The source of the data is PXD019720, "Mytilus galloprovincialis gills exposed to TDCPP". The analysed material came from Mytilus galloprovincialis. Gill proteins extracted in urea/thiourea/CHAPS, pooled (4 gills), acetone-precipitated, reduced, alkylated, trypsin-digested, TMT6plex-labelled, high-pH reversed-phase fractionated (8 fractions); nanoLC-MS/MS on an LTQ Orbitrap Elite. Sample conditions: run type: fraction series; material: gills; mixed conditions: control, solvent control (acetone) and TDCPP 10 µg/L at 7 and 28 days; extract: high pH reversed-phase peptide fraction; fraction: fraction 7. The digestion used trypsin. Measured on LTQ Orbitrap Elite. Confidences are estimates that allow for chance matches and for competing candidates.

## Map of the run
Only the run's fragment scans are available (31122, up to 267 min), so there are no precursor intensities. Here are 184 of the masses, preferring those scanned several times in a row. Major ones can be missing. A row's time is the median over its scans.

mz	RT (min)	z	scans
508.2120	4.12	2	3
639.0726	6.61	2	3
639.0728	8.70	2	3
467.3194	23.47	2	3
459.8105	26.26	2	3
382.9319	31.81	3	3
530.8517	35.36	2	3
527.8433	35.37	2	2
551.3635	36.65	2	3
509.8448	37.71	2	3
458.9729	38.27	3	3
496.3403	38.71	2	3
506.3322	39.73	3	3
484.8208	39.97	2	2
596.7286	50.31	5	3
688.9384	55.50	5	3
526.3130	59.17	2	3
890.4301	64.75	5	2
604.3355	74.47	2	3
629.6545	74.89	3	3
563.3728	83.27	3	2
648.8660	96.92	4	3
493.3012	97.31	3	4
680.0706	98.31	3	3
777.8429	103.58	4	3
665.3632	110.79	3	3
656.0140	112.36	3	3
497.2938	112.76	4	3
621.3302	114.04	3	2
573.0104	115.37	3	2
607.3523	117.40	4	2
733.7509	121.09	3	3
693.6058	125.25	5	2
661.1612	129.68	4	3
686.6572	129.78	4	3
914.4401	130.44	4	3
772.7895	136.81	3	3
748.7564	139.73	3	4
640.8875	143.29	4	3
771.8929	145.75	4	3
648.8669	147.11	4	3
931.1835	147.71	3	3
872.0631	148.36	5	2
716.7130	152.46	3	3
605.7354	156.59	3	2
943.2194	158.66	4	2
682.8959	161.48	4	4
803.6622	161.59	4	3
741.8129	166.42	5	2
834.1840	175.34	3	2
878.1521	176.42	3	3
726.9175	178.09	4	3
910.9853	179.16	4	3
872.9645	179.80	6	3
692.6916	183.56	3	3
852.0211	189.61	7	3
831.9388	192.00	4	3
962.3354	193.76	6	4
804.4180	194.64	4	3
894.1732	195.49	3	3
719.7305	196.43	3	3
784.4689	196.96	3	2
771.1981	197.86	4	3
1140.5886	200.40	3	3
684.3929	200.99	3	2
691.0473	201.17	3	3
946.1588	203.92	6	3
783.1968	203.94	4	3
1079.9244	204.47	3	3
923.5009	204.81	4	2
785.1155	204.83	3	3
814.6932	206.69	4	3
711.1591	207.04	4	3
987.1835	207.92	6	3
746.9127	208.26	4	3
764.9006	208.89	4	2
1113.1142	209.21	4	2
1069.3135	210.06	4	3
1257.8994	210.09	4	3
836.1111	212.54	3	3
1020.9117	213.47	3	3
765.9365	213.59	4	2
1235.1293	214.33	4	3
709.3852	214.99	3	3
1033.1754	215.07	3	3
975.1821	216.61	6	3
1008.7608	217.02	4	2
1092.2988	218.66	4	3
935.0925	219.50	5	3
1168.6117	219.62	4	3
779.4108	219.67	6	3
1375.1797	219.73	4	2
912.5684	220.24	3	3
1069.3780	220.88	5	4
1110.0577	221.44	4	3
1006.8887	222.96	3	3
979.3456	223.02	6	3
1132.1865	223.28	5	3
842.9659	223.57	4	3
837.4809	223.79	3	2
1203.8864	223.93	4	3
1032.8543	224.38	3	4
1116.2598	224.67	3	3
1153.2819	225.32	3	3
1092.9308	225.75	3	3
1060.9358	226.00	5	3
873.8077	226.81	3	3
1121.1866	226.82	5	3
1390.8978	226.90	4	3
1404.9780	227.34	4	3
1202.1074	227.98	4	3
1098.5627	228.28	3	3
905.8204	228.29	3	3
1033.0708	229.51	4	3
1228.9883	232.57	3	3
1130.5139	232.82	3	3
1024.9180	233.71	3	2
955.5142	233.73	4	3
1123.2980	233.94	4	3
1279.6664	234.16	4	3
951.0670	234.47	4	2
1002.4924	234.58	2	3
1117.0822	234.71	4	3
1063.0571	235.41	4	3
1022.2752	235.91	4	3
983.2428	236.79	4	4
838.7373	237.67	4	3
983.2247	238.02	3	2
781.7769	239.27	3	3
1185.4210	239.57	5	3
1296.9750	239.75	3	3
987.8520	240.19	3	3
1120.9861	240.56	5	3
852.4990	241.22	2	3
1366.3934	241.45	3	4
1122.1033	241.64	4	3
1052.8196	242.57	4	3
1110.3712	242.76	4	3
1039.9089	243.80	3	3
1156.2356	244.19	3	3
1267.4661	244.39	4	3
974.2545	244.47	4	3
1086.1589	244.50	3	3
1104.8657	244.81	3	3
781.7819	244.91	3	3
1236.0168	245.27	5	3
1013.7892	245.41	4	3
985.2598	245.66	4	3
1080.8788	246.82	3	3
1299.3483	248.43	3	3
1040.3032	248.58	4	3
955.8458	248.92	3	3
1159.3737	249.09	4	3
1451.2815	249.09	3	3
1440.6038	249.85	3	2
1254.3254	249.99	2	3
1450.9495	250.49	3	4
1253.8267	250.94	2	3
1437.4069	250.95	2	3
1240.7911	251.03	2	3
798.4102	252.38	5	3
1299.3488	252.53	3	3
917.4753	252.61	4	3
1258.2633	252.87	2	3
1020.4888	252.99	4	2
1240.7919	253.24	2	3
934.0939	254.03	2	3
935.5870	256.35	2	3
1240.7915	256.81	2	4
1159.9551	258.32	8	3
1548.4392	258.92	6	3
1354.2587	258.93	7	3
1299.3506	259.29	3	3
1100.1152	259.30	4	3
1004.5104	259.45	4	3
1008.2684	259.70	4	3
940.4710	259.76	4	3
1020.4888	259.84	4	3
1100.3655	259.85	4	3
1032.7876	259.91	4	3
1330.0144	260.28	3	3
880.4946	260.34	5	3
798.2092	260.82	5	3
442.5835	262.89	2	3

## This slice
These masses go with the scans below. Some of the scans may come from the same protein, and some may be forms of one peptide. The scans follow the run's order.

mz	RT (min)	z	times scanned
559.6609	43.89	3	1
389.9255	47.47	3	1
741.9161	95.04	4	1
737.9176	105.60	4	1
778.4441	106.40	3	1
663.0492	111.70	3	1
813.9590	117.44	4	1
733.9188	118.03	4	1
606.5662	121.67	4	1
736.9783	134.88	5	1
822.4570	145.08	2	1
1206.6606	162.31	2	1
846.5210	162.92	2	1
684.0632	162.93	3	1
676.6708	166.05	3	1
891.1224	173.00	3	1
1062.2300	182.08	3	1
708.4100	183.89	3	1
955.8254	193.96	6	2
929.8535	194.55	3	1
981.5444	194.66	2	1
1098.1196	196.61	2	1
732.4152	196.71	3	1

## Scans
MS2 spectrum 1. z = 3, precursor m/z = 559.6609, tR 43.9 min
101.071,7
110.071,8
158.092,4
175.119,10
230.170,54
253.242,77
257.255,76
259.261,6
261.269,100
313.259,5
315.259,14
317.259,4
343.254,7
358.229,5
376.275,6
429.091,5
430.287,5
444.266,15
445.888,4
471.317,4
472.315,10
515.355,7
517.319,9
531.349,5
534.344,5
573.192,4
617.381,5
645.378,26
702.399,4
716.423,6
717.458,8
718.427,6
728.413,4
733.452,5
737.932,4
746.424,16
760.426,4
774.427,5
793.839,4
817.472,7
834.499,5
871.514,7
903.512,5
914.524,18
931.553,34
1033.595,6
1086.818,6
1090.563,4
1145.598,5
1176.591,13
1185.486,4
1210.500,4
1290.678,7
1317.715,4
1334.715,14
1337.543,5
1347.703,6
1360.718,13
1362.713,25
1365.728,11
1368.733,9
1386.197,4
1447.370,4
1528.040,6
Ion assignments:
175.12,y1
733.45,y4
834.50,y5
931.55,y6
1334.72,y10
343.25,b1
430.29,b2
517.32,b3
645.38,b4
746.42,b5
1145.60,b9
158.09,y1-NH3
515.36,y2-NH3
716.42,y4-NH3
817.47,y5-NH3
914.52,y6-NH3
728.41,b5-H2O
315.26,a1
617.38,a4
718.43,a5
101.07,immonium Q
230.17,cleaved tag
Shortlist:
- [+229.1629]-ISSQTPTSNK[+229.1629]R (99%)
Protein: Uncharacterized protein (MGAL_10B039879, A0A8B6FMT3)

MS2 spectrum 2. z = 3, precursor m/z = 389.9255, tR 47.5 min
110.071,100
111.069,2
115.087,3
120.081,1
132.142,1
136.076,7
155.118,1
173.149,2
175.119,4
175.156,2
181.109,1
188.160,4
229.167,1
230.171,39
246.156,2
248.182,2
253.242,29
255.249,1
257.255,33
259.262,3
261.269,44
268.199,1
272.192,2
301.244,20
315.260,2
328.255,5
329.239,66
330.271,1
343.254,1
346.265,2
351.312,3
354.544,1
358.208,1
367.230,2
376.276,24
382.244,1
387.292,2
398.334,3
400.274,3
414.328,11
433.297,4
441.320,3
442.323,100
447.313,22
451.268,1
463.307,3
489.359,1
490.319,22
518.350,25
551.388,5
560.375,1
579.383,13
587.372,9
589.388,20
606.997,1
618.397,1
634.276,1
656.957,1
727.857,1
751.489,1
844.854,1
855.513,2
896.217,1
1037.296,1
Ion assignments:
376.28,y1
447.31,y2
518.35,y3
589.39,y4
329.24,b1
579.38,b3
301.24,a1
551.39,a3
110.07,immonium H
230.17,cleaved tag
Shortlist:
- [+229.1629]-VHIAAAK[+229.1629] (90%)
- [+229.1629]-VIHAAAK[+229.1629] (5%)
Protein: Roc domain-containing protein (MGAL_10B046580, A0A8B6BTG8)

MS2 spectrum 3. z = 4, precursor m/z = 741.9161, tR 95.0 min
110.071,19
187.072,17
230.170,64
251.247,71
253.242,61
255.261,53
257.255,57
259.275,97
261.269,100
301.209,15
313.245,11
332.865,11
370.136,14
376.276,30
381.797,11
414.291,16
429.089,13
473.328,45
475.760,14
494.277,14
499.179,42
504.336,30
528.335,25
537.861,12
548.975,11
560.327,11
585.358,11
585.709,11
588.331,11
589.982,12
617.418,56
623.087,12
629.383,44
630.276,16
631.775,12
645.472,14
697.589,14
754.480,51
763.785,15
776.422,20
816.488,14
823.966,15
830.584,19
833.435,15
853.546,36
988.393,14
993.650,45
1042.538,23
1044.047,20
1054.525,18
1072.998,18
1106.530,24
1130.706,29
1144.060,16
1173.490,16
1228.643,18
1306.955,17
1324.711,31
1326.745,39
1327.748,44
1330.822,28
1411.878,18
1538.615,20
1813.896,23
Ion assignments:
376.28,y1
473.33,y2
830.58,y3
993.65,y4
1130.71,y5
1330.82,y7
816.49,y10++
301.21,b1
414.29,b2
528.34,b3
629.38,b4
776.42,b5
833.44,b6
1106.53,b9
1411.88,y8-H2O
1042.54,b9-CH4SO
110.07,immonium H
230.17,cleaved tag
Shortlist:
- [+229.1629]-AINTM[+15.9949]GSGEVQTTVTVHYK[+229.1629]PK[+229.1629] (99%)
Protein: a variant or close relative of Hemicentin (MGAL_10B052986, A0A8B6GHQ6)

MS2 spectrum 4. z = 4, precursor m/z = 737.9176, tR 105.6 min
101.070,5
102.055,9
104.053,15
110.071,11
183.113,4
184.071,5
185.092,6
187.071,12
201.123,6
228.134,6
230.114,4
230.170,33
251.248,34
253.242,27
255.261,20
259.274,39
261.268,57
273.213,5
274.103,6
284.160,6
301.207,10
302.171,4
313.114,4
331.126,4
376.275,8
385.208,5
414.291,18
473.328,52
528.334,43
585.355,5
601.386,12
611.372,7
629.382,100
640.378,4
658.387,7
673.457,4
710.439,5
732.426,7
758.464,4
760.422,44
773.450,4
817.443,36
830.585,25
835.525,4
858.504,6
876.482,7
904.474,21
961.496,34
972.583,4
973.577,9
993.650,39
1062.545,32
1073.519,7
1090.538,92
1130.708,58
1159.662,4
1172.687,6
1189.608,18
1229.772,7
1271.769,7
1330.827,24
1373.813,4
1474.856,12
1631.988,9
Against scan 3, the neutral mass is about 15.99 Da lighter. The peaks in common include scan 3's b3, b4, y1, y2, y3, y4, y5 and y7. Moved by the same mass: scan 3's b5 to 760.42, b6 to 817.44, b9 to 1090.54.
Ion assignments:
376.28,y1
473.33,y2
830.59,y3
993.65,y4
1130.71,y5
1229.77,y6
1330.83,y7
1631.99,y10
301.21,b1
414.29,b2
528.33,b3
629.38,b4
760.42,b5
817.44,b6
904.47,b7
961.50,b8
1090.54,b9
1189.61,b10
611.37,b4-H2O
1073.52,b9-NH3
273.21,a1
601.39,a4
732.43,a5
876.48,a7
1062.55,a9
183.11,internal TV-H2O
187.07,internal GE
201.12,internal TV
228.13,internal IN
230.11,internal QT
274.10,internal SGE
284.16,internal TTV-H2O
302.17,internal TTV
331.13,internal GSGE
658.39,internal HYK[+229.1629]
101.07,immonium Q
102.06,immonium E
104.05,immonium M
110.07,immonium H
230.17,cleaved tag
Shortlist:
- [+229.1629]-AINTMGSGEVQTTVTVHYK[+229.1629]PK[+229.1629] (99%)
Protein: a variant or close relative of Hemicentin (MGAL_10B052986, A0A8B6GHQ6)

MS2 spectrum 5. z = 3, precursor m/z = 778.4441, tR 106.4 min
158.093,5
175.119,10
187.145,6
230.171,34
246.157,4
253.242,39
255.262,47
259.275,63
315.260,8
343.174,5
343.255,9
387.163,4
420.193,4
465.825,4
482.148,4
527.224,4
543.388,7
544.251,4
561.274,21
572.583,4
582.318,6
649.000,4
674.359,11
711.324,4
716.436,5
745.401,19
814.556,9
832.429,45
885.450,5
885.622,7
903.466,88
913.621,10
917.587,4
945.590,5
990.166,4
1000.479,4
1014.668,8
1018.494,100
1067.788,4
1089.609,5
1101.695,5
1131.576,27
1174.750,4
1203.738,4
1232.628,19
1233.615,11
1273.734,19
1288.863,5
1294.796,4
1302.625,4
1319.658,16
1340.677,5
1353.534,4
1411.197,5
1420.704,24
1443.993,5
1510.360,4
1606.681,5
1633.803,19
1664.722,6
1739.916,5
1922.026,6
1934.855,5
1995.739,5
Ion assignments:
175.12,y1
246.16,y2
561.27,y5
674.36,y6
745.40,y7
832.43,y8
903.47,y9
1018.49,y10
1131.58,y11
1232.63,y12
1319.66,y13
1420.70,y14
1633.80,y17
343.26,b1
814.56,b4
913.62,b5
1014.67,b6
1101.70,b7
158.09,y1-NH3
343.17,y3-NH3
544.25,y5-NH3
885.45,y9-H2O
1000.48,y10-H2O
1302.63,y13-NH3
315.26,a1
387.16,internal SNNA
230.17,cleaved tag
Shortlist:
- [+229.1629]-IK[+229.1629]GGVTSTIDASAISNNAR (99%)
Protein: Hemicentin (MGAL_10B052986, A0A8B6GHQ6)

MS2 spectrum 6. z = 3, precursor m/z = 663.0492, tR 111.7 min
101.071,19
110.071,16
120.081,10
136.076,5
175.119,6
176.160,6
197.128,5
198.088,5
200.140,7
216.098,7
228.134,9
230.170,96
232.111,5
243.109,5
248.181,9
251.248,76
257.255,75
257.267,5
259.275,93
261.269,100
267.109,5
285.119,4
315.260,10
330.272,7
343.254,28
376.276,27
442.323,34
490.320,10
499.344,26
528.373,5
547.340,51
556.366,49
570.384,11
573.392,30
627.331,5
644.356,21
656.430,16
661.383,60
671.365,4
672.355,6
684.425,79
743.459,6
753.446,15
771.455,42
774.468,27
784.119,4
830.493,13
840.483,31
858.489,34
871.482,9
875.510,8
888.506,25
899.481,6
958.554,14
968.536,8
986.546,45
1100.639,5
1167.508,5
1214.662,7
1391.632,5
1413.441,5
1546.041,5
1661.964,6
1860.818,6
Ion assignments:
376.28,y1
490.32,y2
547.34,y3
661.38,y4
774.47,y5
888.51,y6
343.25,b1
442.32,b2
499.34,b3
556.37,b4
684.43,b5
771.46,b6
858.49,b7
986.55,b8
644.36,y4-NH3
871.48,y6-NH3
753.45,b6-H2O
840.48,b7-H2O
968.54,b8-H2O
315.26,a1
528.37,a4
656.43,a5
743.46,a6
830.49,a7
958.55,a8
198.09,internal QS-H2O
200.14,internal LN-CO
216.10,internal QS
228.13,internal LN
243.11,internal GGQ
101.07,immonium Q
230.17,cleaved tag
Shortlist:
- [+229.1629]-IVGGQSSQLNLNGNK[+229.1629] (99%)
Protein: Hemicentin (MGAL_10B052986, A0A8B6GHQ6)

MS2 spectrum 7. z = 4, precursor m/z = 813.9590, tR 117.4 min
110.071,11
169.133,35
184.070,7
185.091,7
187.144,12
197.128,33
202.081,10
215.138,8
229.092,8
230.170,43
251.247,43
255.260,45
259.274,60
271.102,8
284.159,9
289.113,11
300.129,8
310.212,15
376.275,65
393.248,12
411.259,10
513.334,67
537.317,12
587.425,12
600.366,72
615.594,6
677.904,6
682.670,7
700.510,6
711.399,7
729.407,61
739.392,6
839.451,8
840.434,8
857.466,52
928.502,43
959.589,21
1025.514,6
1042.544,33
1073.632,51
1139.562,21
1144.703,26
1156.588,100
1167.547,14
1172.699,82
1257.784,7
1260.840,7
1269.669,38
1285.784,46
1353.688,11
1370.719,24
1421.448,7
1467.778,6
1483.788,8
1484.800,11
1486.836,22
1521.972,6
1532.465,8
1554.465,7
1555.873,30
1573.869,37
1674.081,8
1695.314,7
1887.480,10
Ion assignments:
376.28,y1
513.33,y2
600.37,y3
729.41,y4
857.47,y5
928.50,y6
1042.54,y7
1156.59,y8
1269.67,y9
1370.72,y10
587.43,b1
700.51,b2
959.59,b5
1073.63,b6
537.32,b6++
1172.70,b7
1285.78,b8
711.40,y4-H2O
839.45,y5-H2O
840.43,y5-NH3
1025.51,y7-NH3
1139.56,y8-NH3
1353.69,y10-NH3
677.90,b9-H2O++
1555.87,b11-H2O
1144.70,a7
1257.78,a8
169.13,internal PV-CO
184.07,internal SN-H2O
185.09,internal SP
187.14,internal LT-CO
197.13,internal PV
202.08,internal SN
215.14,internal LT
229.09,internal NN
271.10,internal SNS-H2O
284.16,internal SPV
289.11,internal SNS
300.13,internal NNA
310.21,internal PVL
411.26,internal PVLT
110.07,immonium H
230.17,cleaved tag
Shortlist:
- [+229.1629]-K[+229.1629]LGSDNVISNSPVLTINNAQESHK[+229.1629] (99%)
Protein: Hemicentin (MGAL_10B052986, A0A8B6GHQ6)

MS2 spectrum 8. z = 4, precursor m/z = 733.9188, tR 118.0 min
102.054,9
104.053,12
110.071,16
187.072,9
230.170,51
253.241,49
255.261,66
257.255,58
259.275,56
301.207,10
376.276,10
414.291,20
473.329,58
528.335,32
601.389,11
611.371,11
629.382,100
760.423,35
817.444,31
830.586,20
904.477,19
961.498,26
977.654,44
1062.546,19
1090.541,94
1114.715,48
Ion assignments:
376.28,y1
473.33,y2
830.59,y3
977.65,y4
1114.72,y5
301.21,b1
414.29,b2
528.34,b3
629.38,b4
760.42,b5
817.44,b6
904.48,b7
961.50,b8
1090.54,b9
611.37,b4-H2O
601.39,a4
1062.55,a9
187.07,internal GE
102.05,immonium E
104.05,immonium M
110.07,immonium H
230.17,cleaved tag
Shortlist:
- [+229.1629]-AINTMGSGEVQTTVTVHFK[+229.1629]PK[+229.1629] (99%)
Protein: Hemicentin (MGAL_10B052986, A0A8B6GHQ6)

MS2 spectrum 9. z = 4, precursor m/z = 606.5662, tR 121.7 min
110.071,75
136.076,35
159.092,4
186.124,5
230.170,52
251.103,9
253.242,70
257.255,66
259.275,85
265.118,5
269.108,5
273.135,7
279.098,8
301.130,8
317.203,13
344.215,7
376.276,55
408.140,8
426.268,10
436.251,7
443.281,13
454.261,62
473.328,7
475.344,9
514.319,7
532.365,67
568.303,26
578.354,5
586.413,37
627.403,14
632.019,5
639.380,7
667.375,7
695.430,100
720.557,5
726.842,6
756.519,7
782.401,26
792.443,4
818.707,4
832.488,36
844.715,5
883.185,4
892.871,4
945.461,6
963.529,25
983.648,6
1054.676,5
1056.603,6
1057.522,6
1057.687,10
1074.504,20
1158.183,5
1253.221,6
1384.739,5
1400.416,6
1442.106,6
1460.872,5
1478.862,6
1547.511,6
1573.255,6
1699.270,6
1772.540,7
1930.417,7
Ion assignments:
376.28,y1
475.34,y2
532.37,y3
695.43,y4
832.49,y5
963.53,y6
317.20,b1
454.26,b2
568.30,b3
667.38,b4
782.40,b5
945.46,b6
1074.50,b7
436.25,b2-H2O
426.27,a2
639.38,a4
251.10,internal DY-CO
269.11,internal MH
273.14,internal HY-CO
279.10,internal DY
301.13,internal HY
408.14,internal DYE
110.07,immonium H
136.08,immonium Y
230.17,cleaved tag
Shortlist:
- [+229.1629]-SHNVDYELSSVMHYGVK[+229.1629] (99%)
Protein: Metalloendopeptidase (MGAL_10B038792, A0A8B6CNH6)

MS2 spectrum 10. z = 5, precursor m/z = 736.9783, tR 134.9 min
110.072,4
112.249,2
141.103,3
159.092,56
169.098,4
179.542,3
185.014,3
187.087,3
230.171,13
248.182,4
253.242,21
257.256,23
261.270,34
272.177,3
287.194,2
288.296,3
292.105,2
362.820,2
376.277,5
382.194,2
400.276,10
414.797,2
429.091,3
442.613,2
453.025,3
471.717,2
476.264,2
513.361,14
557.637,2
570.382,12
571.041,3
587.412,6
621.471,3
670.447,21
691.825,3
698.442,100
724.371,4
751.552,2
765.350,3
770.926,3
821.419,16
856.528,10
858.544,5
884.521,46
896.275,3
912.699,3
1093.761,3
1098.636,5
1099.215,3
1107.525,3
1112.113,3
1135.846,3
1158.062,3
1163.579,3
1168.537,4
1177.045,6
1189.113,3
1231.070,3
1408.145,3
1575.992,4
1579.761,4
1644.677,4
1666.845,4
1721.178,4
Ion assignments: none made
Shortlist: no reliable match

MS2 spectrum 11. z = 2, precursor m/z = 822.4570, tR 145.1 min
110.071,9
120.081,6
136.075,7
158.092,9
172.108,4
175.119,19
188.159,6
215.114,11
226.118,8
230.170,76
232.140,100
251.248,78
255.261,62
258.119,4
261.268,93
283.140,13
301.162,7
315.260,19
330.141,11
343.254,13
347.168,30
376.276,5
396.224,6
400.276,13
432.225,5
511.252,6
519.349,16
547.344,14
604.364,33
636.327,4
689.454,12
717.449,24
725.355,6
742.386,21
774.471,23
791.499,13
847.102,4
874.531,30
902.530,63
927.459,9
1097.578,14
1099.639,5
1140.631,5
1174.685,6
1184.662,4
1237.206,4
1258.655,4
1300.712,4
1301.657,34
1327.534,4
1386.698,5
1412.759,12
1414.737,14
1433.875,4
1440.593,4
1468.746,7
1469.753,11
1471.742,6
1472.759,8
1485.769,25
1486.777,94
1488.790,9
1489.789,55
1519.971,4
Ion assignments:
175.12,y1
232.14,y2
347.17,y3
742.39,y7
927.46,y9
1097.58,y11
1301.66,y13
343.25,b1
400.28,b2
547.34,b3
604.36,b4
717.45,b5
774.47,b6
902.53,b7
1184.66,b10
158.09,y1-NH3
215.11,y2-NH3
330.14,y3-NH3
725.36,y7-NH3
315.26,a1
519.35,a3
689.45,a5
874.53,a7
226.12,internal QP
283.14,internal GQP
396.22,internal LGQP
511.25,internal PQGIN[+0.9840]
120.08,immonium F
230.17,cleaved tag
Shortlist:
- [+229.1629]-LGFGLGQPQGIN[+0.9840]GR (99%)
Protein: UPAR/Ly6 domain-containing protein (MGAL_10B074742, A0A8B6CRP3)

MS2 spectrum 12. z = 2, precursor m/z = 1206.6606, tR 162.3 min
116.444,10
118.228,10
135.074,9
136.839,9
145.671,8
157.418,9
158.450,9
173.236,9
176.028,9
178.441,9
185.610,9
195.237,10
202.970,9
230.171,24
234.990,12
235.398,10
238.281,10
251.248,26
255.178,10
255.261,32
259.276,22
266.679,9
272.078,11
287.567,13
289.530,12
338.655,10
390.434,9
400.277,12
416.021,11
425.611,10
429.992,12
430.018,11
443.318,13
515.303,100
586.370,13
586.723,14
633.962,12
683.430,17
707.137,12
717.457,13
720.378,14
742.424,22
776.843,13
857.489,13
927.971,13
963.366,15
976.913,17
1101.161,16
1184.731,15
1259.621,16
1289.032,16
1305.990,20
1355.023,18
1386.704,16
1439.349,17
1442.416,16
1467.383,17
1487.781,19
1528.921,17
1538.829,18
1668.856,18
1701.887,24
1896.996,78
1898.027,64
Ion assignments:
742.42,y7
1386.70,y13
1487.78,y14
1701.89,y16
1898.03,y18
400.28,b2
515.30,b3
1538.83,b13-H2O
230.17,cleaved tag
Shortlist:
- [+229.1629]-LGDPVTITC[+57.0215]VVTANPGATQIR (90%)
Protein: Hemicentin (MGAL_10B052986, A0A8B6GHQ6)

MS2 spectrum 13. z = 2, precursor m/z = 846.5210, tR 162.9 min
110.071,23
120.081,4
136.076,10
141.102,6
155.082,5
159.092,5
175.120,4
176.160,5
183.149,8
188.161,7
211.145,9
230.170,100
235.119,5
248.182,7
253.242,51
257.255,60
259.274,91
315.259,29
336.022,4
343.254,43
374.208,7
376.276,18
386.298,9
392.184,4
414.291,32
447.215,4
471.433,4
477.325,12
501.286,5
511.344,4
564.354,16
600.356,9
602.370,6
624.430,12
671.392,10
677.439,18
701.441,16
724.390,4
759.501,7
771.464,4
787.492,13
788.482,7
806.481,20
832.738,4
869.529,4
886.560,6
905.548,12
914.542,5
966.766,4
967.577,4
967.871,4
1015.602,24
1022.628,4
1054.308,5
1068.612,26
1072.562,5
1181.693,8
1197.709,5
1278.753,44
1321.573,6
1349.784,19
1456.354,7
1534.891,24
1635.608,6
Ion assignments:
376.28,y1
477.33,y2
564.35,y3
677.44,y4
806.48,y5
905.55,y6
1068.61,y7
1181.69,y8
1278.75,y9
1349.78,y10
343.25,b1
414.29,b2
511.34,b3
624.43,b4
787.49,b5
886.56,b6
1015.60,b7
1197.71,b9-H2O
315.26,a1
386.30,a2
759.50,a5
183.15,internal PI-CO
211.15,internal PI
374.21,internal PIY
392.18,internal YVE
136.08,immonium Y
230.17,cleaved tag
Shortlist:
- [+229.1629]-IAPIYVELSTK[+229.1629] (99%)
Protein: Thioredoxin-like protein 1 (MGAL_10B070038, A0A8B6BNP8)

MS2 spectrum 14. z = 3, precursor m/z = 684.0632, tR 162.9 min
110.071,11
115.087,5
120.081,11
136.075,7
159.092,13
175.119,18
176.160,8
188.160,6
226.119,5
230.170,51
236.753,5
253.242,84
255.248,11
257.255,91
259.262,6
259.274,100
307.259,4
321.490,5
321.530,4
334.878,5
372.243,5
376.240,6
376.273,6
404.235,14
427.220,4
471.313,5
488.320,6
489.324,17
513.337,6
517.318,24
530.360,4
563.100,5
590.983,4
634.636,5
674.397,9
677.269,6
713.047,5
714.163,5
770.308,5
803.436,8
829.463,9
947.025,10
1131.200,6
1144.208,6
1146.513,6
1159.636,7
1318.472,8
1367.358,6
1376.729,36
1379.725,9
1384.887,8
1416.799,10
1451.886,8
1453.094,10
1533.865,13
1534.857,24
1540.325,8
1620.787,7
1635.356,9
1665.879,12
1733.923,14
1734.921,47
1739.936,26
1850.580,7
Ion assignments:
175.12,y1
488.32,y4
674.40,y5
803.44,y6
1533.87,y10
404.24,b2
517.32,b3
829.46,b10-H2O++
376.24,a2
489.32,a3
120.08,immonium F
159.09,immonium W
230.17,cleaved tag
1534.86,y10 isotope
Shortlist:
- [+229.1629]-SSLPFEK[+229.1629]EWLSLR (85%)
- something else (15%)
Protein: a variant or close relative of Uncharacterized protein (MGAL_10B044265, A0A8B6BHE2)

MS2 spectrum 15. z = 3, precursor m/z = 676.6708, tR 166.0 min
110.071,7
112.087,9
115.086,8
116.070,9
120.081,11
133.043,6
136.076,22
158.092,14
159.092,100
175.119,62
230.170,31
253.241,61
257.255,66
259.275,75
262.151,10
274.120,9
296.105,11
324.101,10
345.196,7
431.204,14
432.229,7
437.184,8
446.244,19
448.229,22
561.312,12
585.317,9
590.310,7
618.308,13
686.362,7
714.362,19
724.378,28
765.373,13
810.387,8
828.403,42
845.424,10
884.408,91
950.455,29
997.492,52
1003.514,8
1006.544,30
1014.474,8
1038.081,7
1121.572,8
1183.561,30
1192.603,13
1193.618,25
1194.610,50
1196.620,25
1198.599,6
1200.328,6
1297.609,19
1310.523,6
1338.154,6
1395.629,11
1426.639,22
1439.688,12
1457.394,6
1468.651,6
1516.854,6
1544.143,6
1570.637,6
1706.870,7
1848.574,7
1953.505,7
Ion assignments:
175.12,y1
262.15,y2
448.23,y3
561.31,y4
724.38,y5
884.41,y6
997.49,y7
1183.56,y8
1297.61,y9
1426.64,y10
446.24,b2
845.42,b5
158.09,y1-NH3
431.20,y3-NH3
585.32,b3-NH3
714.36,b4-NH3
828.40,b5-NH3
1014.47,b6-NH3
274.12,internal LC[+57.0215]
296.11,internal C[+57.0215]Y-CO
324.10,internal C[+57.0215]Y
437.18,internal LC[+57.0215]Y
112.09,immonium R-NH3
133.04,immonium C(cam)
136.08,immonium Y
159.09,immonium W
230.17,cleaved tag
Shortlist:
- [+229.1629]-TDRENWLC[+57.0215]YIWSR (99%)
Protein: Metalloendopeptidase (MGAL_10B038792, A0A8B6CNH6)

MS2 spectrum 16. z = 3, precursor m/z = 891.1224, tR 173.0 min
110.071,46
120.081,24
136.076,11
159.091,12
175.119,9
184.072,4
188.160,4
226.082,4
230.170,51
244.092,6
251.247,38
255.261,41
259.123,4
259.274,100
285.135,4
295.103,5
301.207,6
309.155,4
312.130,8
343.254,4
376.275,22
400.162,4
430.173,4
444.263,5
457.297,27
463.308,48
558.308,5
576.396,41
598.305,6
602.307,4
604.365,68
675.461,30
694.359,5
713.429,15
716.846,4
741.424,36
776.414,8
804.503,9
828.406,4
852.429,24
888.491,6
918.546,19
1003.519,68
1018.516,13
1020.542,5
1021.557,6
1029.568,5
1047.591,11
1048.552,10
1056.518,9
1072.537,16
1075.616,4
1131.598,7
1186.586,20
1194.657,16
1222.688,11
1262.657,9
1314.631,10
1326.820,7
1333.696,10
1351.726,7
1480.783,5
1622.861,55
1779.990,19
Ion assignments:
376.28,y1
463.31,y2
576.40,y3
675.46,y4
804.50,y5
918.55,y6
1047.59,y7
1194.66,y8
343.25,b1
457.30,b2
604.37,b3
741.42,b4
888.49,b5
1003.52,b6
1072.54,b7
1186.59,b8
1314.63,b9
1029.57,y7-H2O
713.43,a4
184.07,internal S[-18.0106]N
226.08,internal EN-H2O
244.09,internal EN
285.14,internal FH
312.13,internal S[-18.0106]NQ
400.16,internal HFD
110.07,immonium H
120.08,immonium F
136.08,immonium Y
230.17,cleaved tag
Shortlist:
- [+229.1629]-INFHFDS[-18.0106]NQYFENEVISK[+229.1629] (90%)
Protein: Template-activating factor I (MGAL_10B048940, A0A8B6HGW7)

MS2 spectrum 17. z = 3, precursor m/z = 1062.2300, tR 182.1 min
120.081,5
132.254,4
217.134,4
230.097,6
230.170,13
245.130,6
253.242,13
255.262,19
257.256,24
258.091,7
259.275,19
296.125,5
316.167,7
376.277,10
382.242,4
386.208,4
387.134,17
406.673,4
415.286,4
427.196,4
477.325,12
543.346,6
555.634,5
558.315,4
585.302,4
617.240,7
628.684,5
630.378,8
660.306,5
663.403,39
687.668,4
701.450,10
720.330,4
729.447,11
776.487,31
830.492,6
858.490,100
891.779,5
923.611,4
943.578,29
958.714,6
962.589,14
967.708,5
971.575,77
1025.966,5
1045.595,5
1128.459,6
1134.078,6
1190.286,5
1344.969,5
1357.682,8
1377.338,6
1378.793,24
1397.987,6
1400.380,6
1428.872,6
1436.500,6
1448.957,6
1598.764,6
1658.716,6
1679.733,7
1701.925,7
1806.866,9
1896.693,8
Ion assignments:
376.28,y1
477.33,y2
663.40,y3
776.49,y4
962.59,y6
1378.79,y10
415.29,b2
543.35,b3
630.38,b4
729.45,b5
858.49,b6
971.58,b7
701.45,a5
830.49,a6
943.58,a7
217.13,internal PF-CO
230.10,internal PC[+57.0215]-CO
245.13,internal PF
258.09,internal PC[+57.0215]
316.17,internal PFA
387.13,internal PC[+57.0215]E
120.08,immonium F
230.17,cleaved tag
Shortlist:
- K[+229.1629]GQSVEIPC[+57.0215]EFTSNPFATSVIWTK[+229.1629] (95%)
Protein: Hemicentin (MGAL_10B052986, A0A8B6GHQ6)

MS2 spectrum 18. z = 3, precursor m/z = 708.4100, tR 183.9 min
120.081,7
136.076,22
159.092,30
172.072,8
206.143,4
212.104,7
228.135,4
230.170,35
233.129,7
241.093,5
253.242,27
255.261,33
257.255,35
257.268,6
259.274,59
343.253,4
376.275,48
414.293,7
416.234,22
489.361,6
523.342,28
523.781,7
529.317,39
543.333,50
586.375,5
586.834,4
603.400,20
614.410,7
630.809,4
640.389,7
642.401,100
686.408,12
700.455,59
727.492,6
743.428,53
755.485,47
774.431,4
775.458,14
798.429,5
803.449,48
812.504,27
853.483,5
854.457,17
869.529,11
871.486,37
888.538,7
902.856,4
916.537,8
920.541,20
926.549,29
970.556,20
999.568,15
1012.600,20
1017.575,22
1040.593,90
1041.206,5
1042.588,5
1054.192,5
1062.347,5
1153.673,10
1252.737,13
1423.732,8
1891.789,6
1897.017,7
Ion assignments:
376.28,y1
523.34,y2
686.41,y3
743.43,y4
871.49,y5
970.56,y6
416.23,b2
529.32,b3
642.40,b4
755.49,b5
812.50,b6
869.53,b7
926.55,b8
1040.59,b9
1153.67,b10
1252.74,b11
854.46,y5-NH3
614.41,a4
727.49,a5
1012.60,a9
172.07,internal GN
228.14,internal NI
120.08,immonium F
136.08,immonium Y
230.17,cleaved tag
Shortlist:
- [+229.1629]-GEILLGGGNIVQGYFK[+229.1629] (90%)
Protein: long-chain-fatty-acid--CoA ligase (MGAL_10B058556, A0A8B6EWM2)

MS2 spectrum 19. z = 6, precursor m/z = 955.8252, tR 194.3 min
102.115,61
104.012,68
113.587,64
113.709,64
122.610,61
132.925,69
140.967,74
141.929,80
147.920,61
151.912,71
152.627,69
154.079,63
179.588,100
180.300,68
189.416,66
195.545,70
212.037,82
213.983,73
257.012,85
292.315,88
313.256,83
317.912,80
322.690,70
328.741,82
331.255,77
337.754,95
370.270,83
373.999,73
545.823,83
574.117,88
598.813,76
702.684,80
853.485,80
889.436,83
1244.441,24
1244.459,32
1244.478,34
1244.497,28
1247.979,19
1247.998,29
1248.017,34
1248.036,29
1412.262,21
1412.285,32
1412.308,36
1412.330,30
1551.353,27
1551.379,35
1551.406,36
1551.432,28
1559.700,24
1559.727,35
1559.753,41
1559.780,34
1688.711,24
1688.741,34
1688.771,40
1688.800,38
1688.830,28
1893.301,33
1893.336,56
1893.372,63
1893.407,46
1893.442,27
Ion assignments: none made
Shortlist: no confident match

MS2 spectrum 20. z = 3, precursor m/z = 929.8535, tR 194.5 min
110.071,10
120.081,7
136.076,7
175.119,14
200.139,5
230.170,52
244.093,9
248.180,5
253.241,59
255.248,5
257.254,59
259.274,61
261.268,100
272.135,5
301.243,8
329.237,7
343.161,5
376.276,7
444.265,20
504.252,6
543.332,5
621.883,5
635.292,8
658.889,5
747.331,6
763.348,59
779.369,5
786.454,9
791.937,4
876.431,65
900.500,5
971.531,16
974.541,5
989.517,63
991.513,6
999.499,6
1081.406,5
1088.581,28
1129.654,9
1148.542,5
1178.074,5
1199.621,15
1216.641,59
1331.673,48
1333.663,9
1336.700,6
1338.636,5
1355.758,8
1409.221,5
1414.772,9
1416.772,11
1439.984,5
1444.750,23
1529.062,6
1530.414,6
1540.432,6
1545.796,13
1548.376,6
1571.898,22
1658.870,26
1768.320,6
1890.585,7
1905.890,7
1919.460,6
Ion assignments:
175.12,y1
504.25,y5
635.29,y6
763.35,y8
876.43,y9
989.52,y10
1088.58,y11
1216.64,y12
1331.67,y13
1444.75,y14
1545.80,y15
1658.87,y16
329.24,b1
444.27,b2
543.33,b3
1129.65,b6
1571.90,b10
786.45,b10++
272.14,y2-NH3
1199.62,y12-NH3
301.24,a1
244.09,internal DQ
343.16,internal NDL
230.17,cleaved tag
Shortlist:
- [+229.1629]-VDVK[+229.1629]NDLTIDQVILGAMGGTNR (99%)
Protein: Metalloendopeptidase (MGAL_10B038792, A0A8B6CNH6)

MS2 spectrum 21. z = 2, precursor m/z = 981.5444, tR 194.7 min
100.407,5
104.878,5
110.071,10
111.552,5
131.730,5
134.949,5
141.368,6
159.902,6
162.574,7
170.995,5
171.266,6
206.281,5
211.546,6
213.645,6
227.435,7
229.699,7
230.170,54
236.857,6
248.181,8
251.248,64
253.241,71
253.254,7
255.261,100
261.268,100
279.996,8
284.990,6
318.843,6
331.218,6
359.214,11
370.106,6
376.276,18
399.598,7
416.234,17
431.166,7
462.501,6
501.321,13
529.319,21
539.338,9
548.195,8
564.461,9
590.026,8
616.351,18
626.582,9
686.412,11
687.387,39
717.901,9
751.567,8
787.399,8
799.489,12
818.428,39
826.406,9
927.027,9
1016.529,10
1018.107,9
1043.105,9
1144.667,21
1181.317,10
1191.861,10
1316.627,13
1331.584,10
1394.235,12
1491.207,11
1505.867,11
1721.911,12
Ion assignments:
376.28,y1
539.34,y2
686.41,y3
799.49,y4
1144.67,y7
359.21,b1
416.23,b2
529.32,b3
616.35,b4
687.39,b5
818.43,b6
1016.53,b8
331.22,a1
501.32,a3
230.17,cleaved tag
Shortlist:
- [+229.1629]-EGISAMPTFIFYK[+229.1629] (99%)
Protein: Thioredoxin-like protein 1 (MGAL_10B070038, A0A8B6BNP8)

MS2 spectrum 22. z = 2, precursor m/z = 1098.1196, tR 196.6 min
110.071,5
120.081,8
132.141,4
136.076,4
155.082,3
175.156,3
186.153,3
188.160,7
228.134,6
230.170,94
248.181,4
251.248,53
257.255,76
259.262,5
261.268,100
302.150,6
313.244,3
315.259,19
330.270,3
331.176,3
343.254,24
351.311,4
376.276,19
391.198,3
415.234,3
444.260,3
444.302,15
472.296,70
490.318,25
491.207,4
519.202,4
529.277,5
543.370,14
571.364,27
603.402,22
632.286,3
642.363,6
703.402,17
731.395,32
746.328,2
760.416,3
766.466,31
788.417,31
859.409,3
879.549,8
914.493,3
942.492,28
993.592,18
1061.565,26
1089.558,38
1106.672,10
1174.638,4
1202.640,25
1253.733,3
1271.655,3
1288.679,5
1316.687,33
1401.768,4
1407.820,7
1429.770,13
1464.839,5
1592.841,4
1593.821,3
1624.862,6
Ion assignments:
376.28,y1
490.32,y2
603.40,y3
766.47,y4
879.55,y5
993.59,y6
1106.67,y7
1253.73,y8
1407.82,y10
1464.84,y11
1624.86,y12
343.25,b1
472.30,b2
571.36,b3
731.40,b4
788.42,b5
942.49,b7
1089.56,b8
1202.64,b9
1316.69,b10
1429.77,b11
1592.84,b12
315.26,a1
444.30,a2
543.37,a3
703.40,a4
914.49,a7
1061.57,a8
1401.77,a11
155.08,internal GP
228.13,internal IN
302.15,internal PGF
391.20,internal NIY
415.23,internal PGFI
529.28,internal PGFIN
642.36,internal PGFINI
120.08,immonium F
136.08,immonium Y
230.17,cleaved tag
Shortlist:
- [+229.1629]-LEVC[+57.0215]GPGFINIYLNK[+229.1629] (99%)
Protein: arginine--tRNA ligase (MGAL_10B089618, A0A8B6FFP7)

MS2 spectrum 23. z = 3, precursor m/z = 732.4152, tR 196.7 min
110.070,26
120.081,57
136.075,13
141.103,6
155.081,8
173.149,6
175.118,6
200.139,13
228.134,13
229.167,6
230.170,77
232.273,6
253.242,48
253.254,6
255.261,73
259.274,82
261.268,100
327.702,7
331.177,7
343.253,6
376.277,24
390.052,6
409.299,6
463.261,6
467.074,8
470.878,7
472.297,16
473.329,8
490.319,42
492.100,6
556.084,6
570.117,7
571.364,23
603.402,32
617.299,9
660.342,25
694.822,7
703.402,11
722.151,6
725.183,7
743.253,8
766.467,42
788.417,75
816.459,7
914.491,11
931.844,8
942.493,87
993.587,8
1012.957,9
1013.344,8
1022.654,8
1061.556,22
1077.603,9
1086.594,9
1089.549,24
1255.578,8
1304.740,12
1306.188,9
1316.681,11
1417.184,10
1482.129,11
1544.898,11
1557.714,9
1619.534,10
Same neutral mass as scan 22, at another charge and at about the same time. The peaks in common include scan 22's b7, b8, b10, y1, y2, y3, y4 and y6.
Ion assignments:
376.28,y1
490.32,y2
603.40,y3
766.47,y4
993.59,y6
343.25,b1
472.30,b2
571.36,b3
788.42,b5
942.49,b7
1089.55,b8
1316.68,b10
914.49,a7
120.08,immonium F
136.08,immonium Y
230.17,cleaved tag
Shortlist:
- [+229.1629]-LEVC[+57.0215]GPGFINIYLNK[+229.1629] (99%)
Protein: arginine--tRNA ligase (MGAL_10B089618, A0A8B6FFP7)

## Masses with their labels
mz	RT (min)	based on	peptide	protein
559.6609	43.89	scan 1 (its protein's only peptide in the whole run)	[+229.1629]-ISSQTPTSNK[+229.1629]R	Uncharacterized protein (A0A8B6FMT3) (rests on one peptide)
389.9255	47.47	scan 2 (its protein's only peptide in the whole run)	[+229.1629]-VHIAAAK[+229.1629]	Roc domain-containing protein (A0A8B6BTG8) (rests on one peptide)
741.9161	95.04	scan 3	[+229.1629]-AINTM[+15.9949]GSGEVQTTVTVHYK[+229.1629]PK[+229.1629]	a variant or close relative of Hemicentin (A0A8B6GHQ6)
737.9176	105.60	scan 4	[+229.1629]-AINTMGSGEVQTTVTVHYK[+229.1629]PK[+229.1629]	a variant or close relative of Hemicentin (A0A8B6GHQ6)
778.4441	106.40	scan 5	[+229.1629]-IK[+229.1629]GGVTSTIDASAISNNAR	Hemicentin (A0A8B6GHQ6)
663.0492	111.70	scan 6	[+229.1629]-IVGGQSSQLNLNGNK[+229.1629]	Hemicentin (A0A8B6GHQ6)
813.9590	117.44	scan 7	[+229.1629]-K[+229.1629]LGSDNVISNSPVLTINNAQESHK[+229.1629]	Hemicentin (A0A8B6GHQ6)
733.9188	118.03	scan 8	[+229.1629]-AINTMGSGEVQTTVTVHFK[+229.1629]PK[+229.1629]	Hemicentin (A0A8B6GHQ6)
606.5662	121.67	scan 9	[+229.1629]-SHNVDYELSSVMHYGVK[+229.1629]	Metalloendopeptidase (A0A8B6CNH6)
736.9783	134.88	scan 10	not assigned	-
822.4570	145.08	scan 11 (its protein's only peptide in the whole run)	[+229.1629]-LGFGLGQPQGIN[+0.9840]GR	UPAR/Ly6 domain-containing protein (A0A8B6CRP3) (rests on one peptide)
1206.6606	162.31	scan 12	[+229.1629]-LGDPVTITC[+57.0215]VVTANPGATQIR	Hemicentin (A0A8B6GHQ6)
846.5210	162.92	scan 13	[+229.1629]-IAPIYVELSTK[+229.1629]	Thioredoxin-like protein 1 (A0A8B6BNP8)
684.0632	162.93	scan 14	[+229.1629]-SSLPFEK[+229.1629]EWLSLR	a variant or close relative of Uncharacterized protein (A0A8B6BHE2)
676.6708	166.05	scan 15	[+229.1629]-TDRENWLC[+57.0215]YIWSR	Metalloendopeptidase (A0A8B6CNH6)
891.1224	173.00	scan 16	[+229.1629]-INFHFDS[-18.0106]NQYFENEVISK[+229.1629]	Template-activating factor I (A0A8B6HGW7)
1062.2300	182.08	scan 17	K[+229.1629]GQSVEIPC[+57.0215]EFTSNPFATSVIWTK[+229.1629]	Hemicentin (A0A8B6GHQ6)
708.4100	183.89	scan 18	[+229.1629]-GEILLGGGNIVQGYFK[+229.1629]	long-chain-fatty-acid--CoA ligase (A0A8B6EWM2)
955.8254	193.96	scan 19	not assigned	-
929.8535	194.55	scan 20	[+229.1629]-VDVK[+229.1629]NDLTIDQVILGAMGGTNR	Metalloendopeptidase (A0A8B6CNH6)
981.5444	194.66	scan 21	[+229.1629]-EGISAMPTFIFYK[+229.1629]	Thioredoxin-like protein 1 (A0A8B6BNP8)
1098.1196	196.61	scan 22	[+229.1629]-LEVC[+57.0215]GPGFINIYLNK[+229.1629]	arginine--tRNA ligase (A0A8B6FFP7)
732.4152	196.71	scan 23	[+229.1629]-LEVC[+57.0215]GPGFINIYLNK[+229.1629]	arginine--tRNA ligase (A0A8B6FFP7)

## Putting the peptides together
- Scans 3, 4, 5, 6, 7, 8, 12 and 17: 7 peptides of Hemicentin (MGAL_10B052986, A0A8B6GHQ6) or of its close relatives.
- Scans 9, 15 and 20: 3 peptides of Metalloendopeptidase (MGAL_10B038792, A0A8B6CNH6). These scans cover residues 46-67, 245-261 and 353-365 of its 665 residues.
- Scans 13 and 21: 2 peptides of Thioredoxin-like protein 1 (MGAL_10B070038, A0A8B6BNP8). These scans cover residues 39-49 and 70-82 of its 287 residues.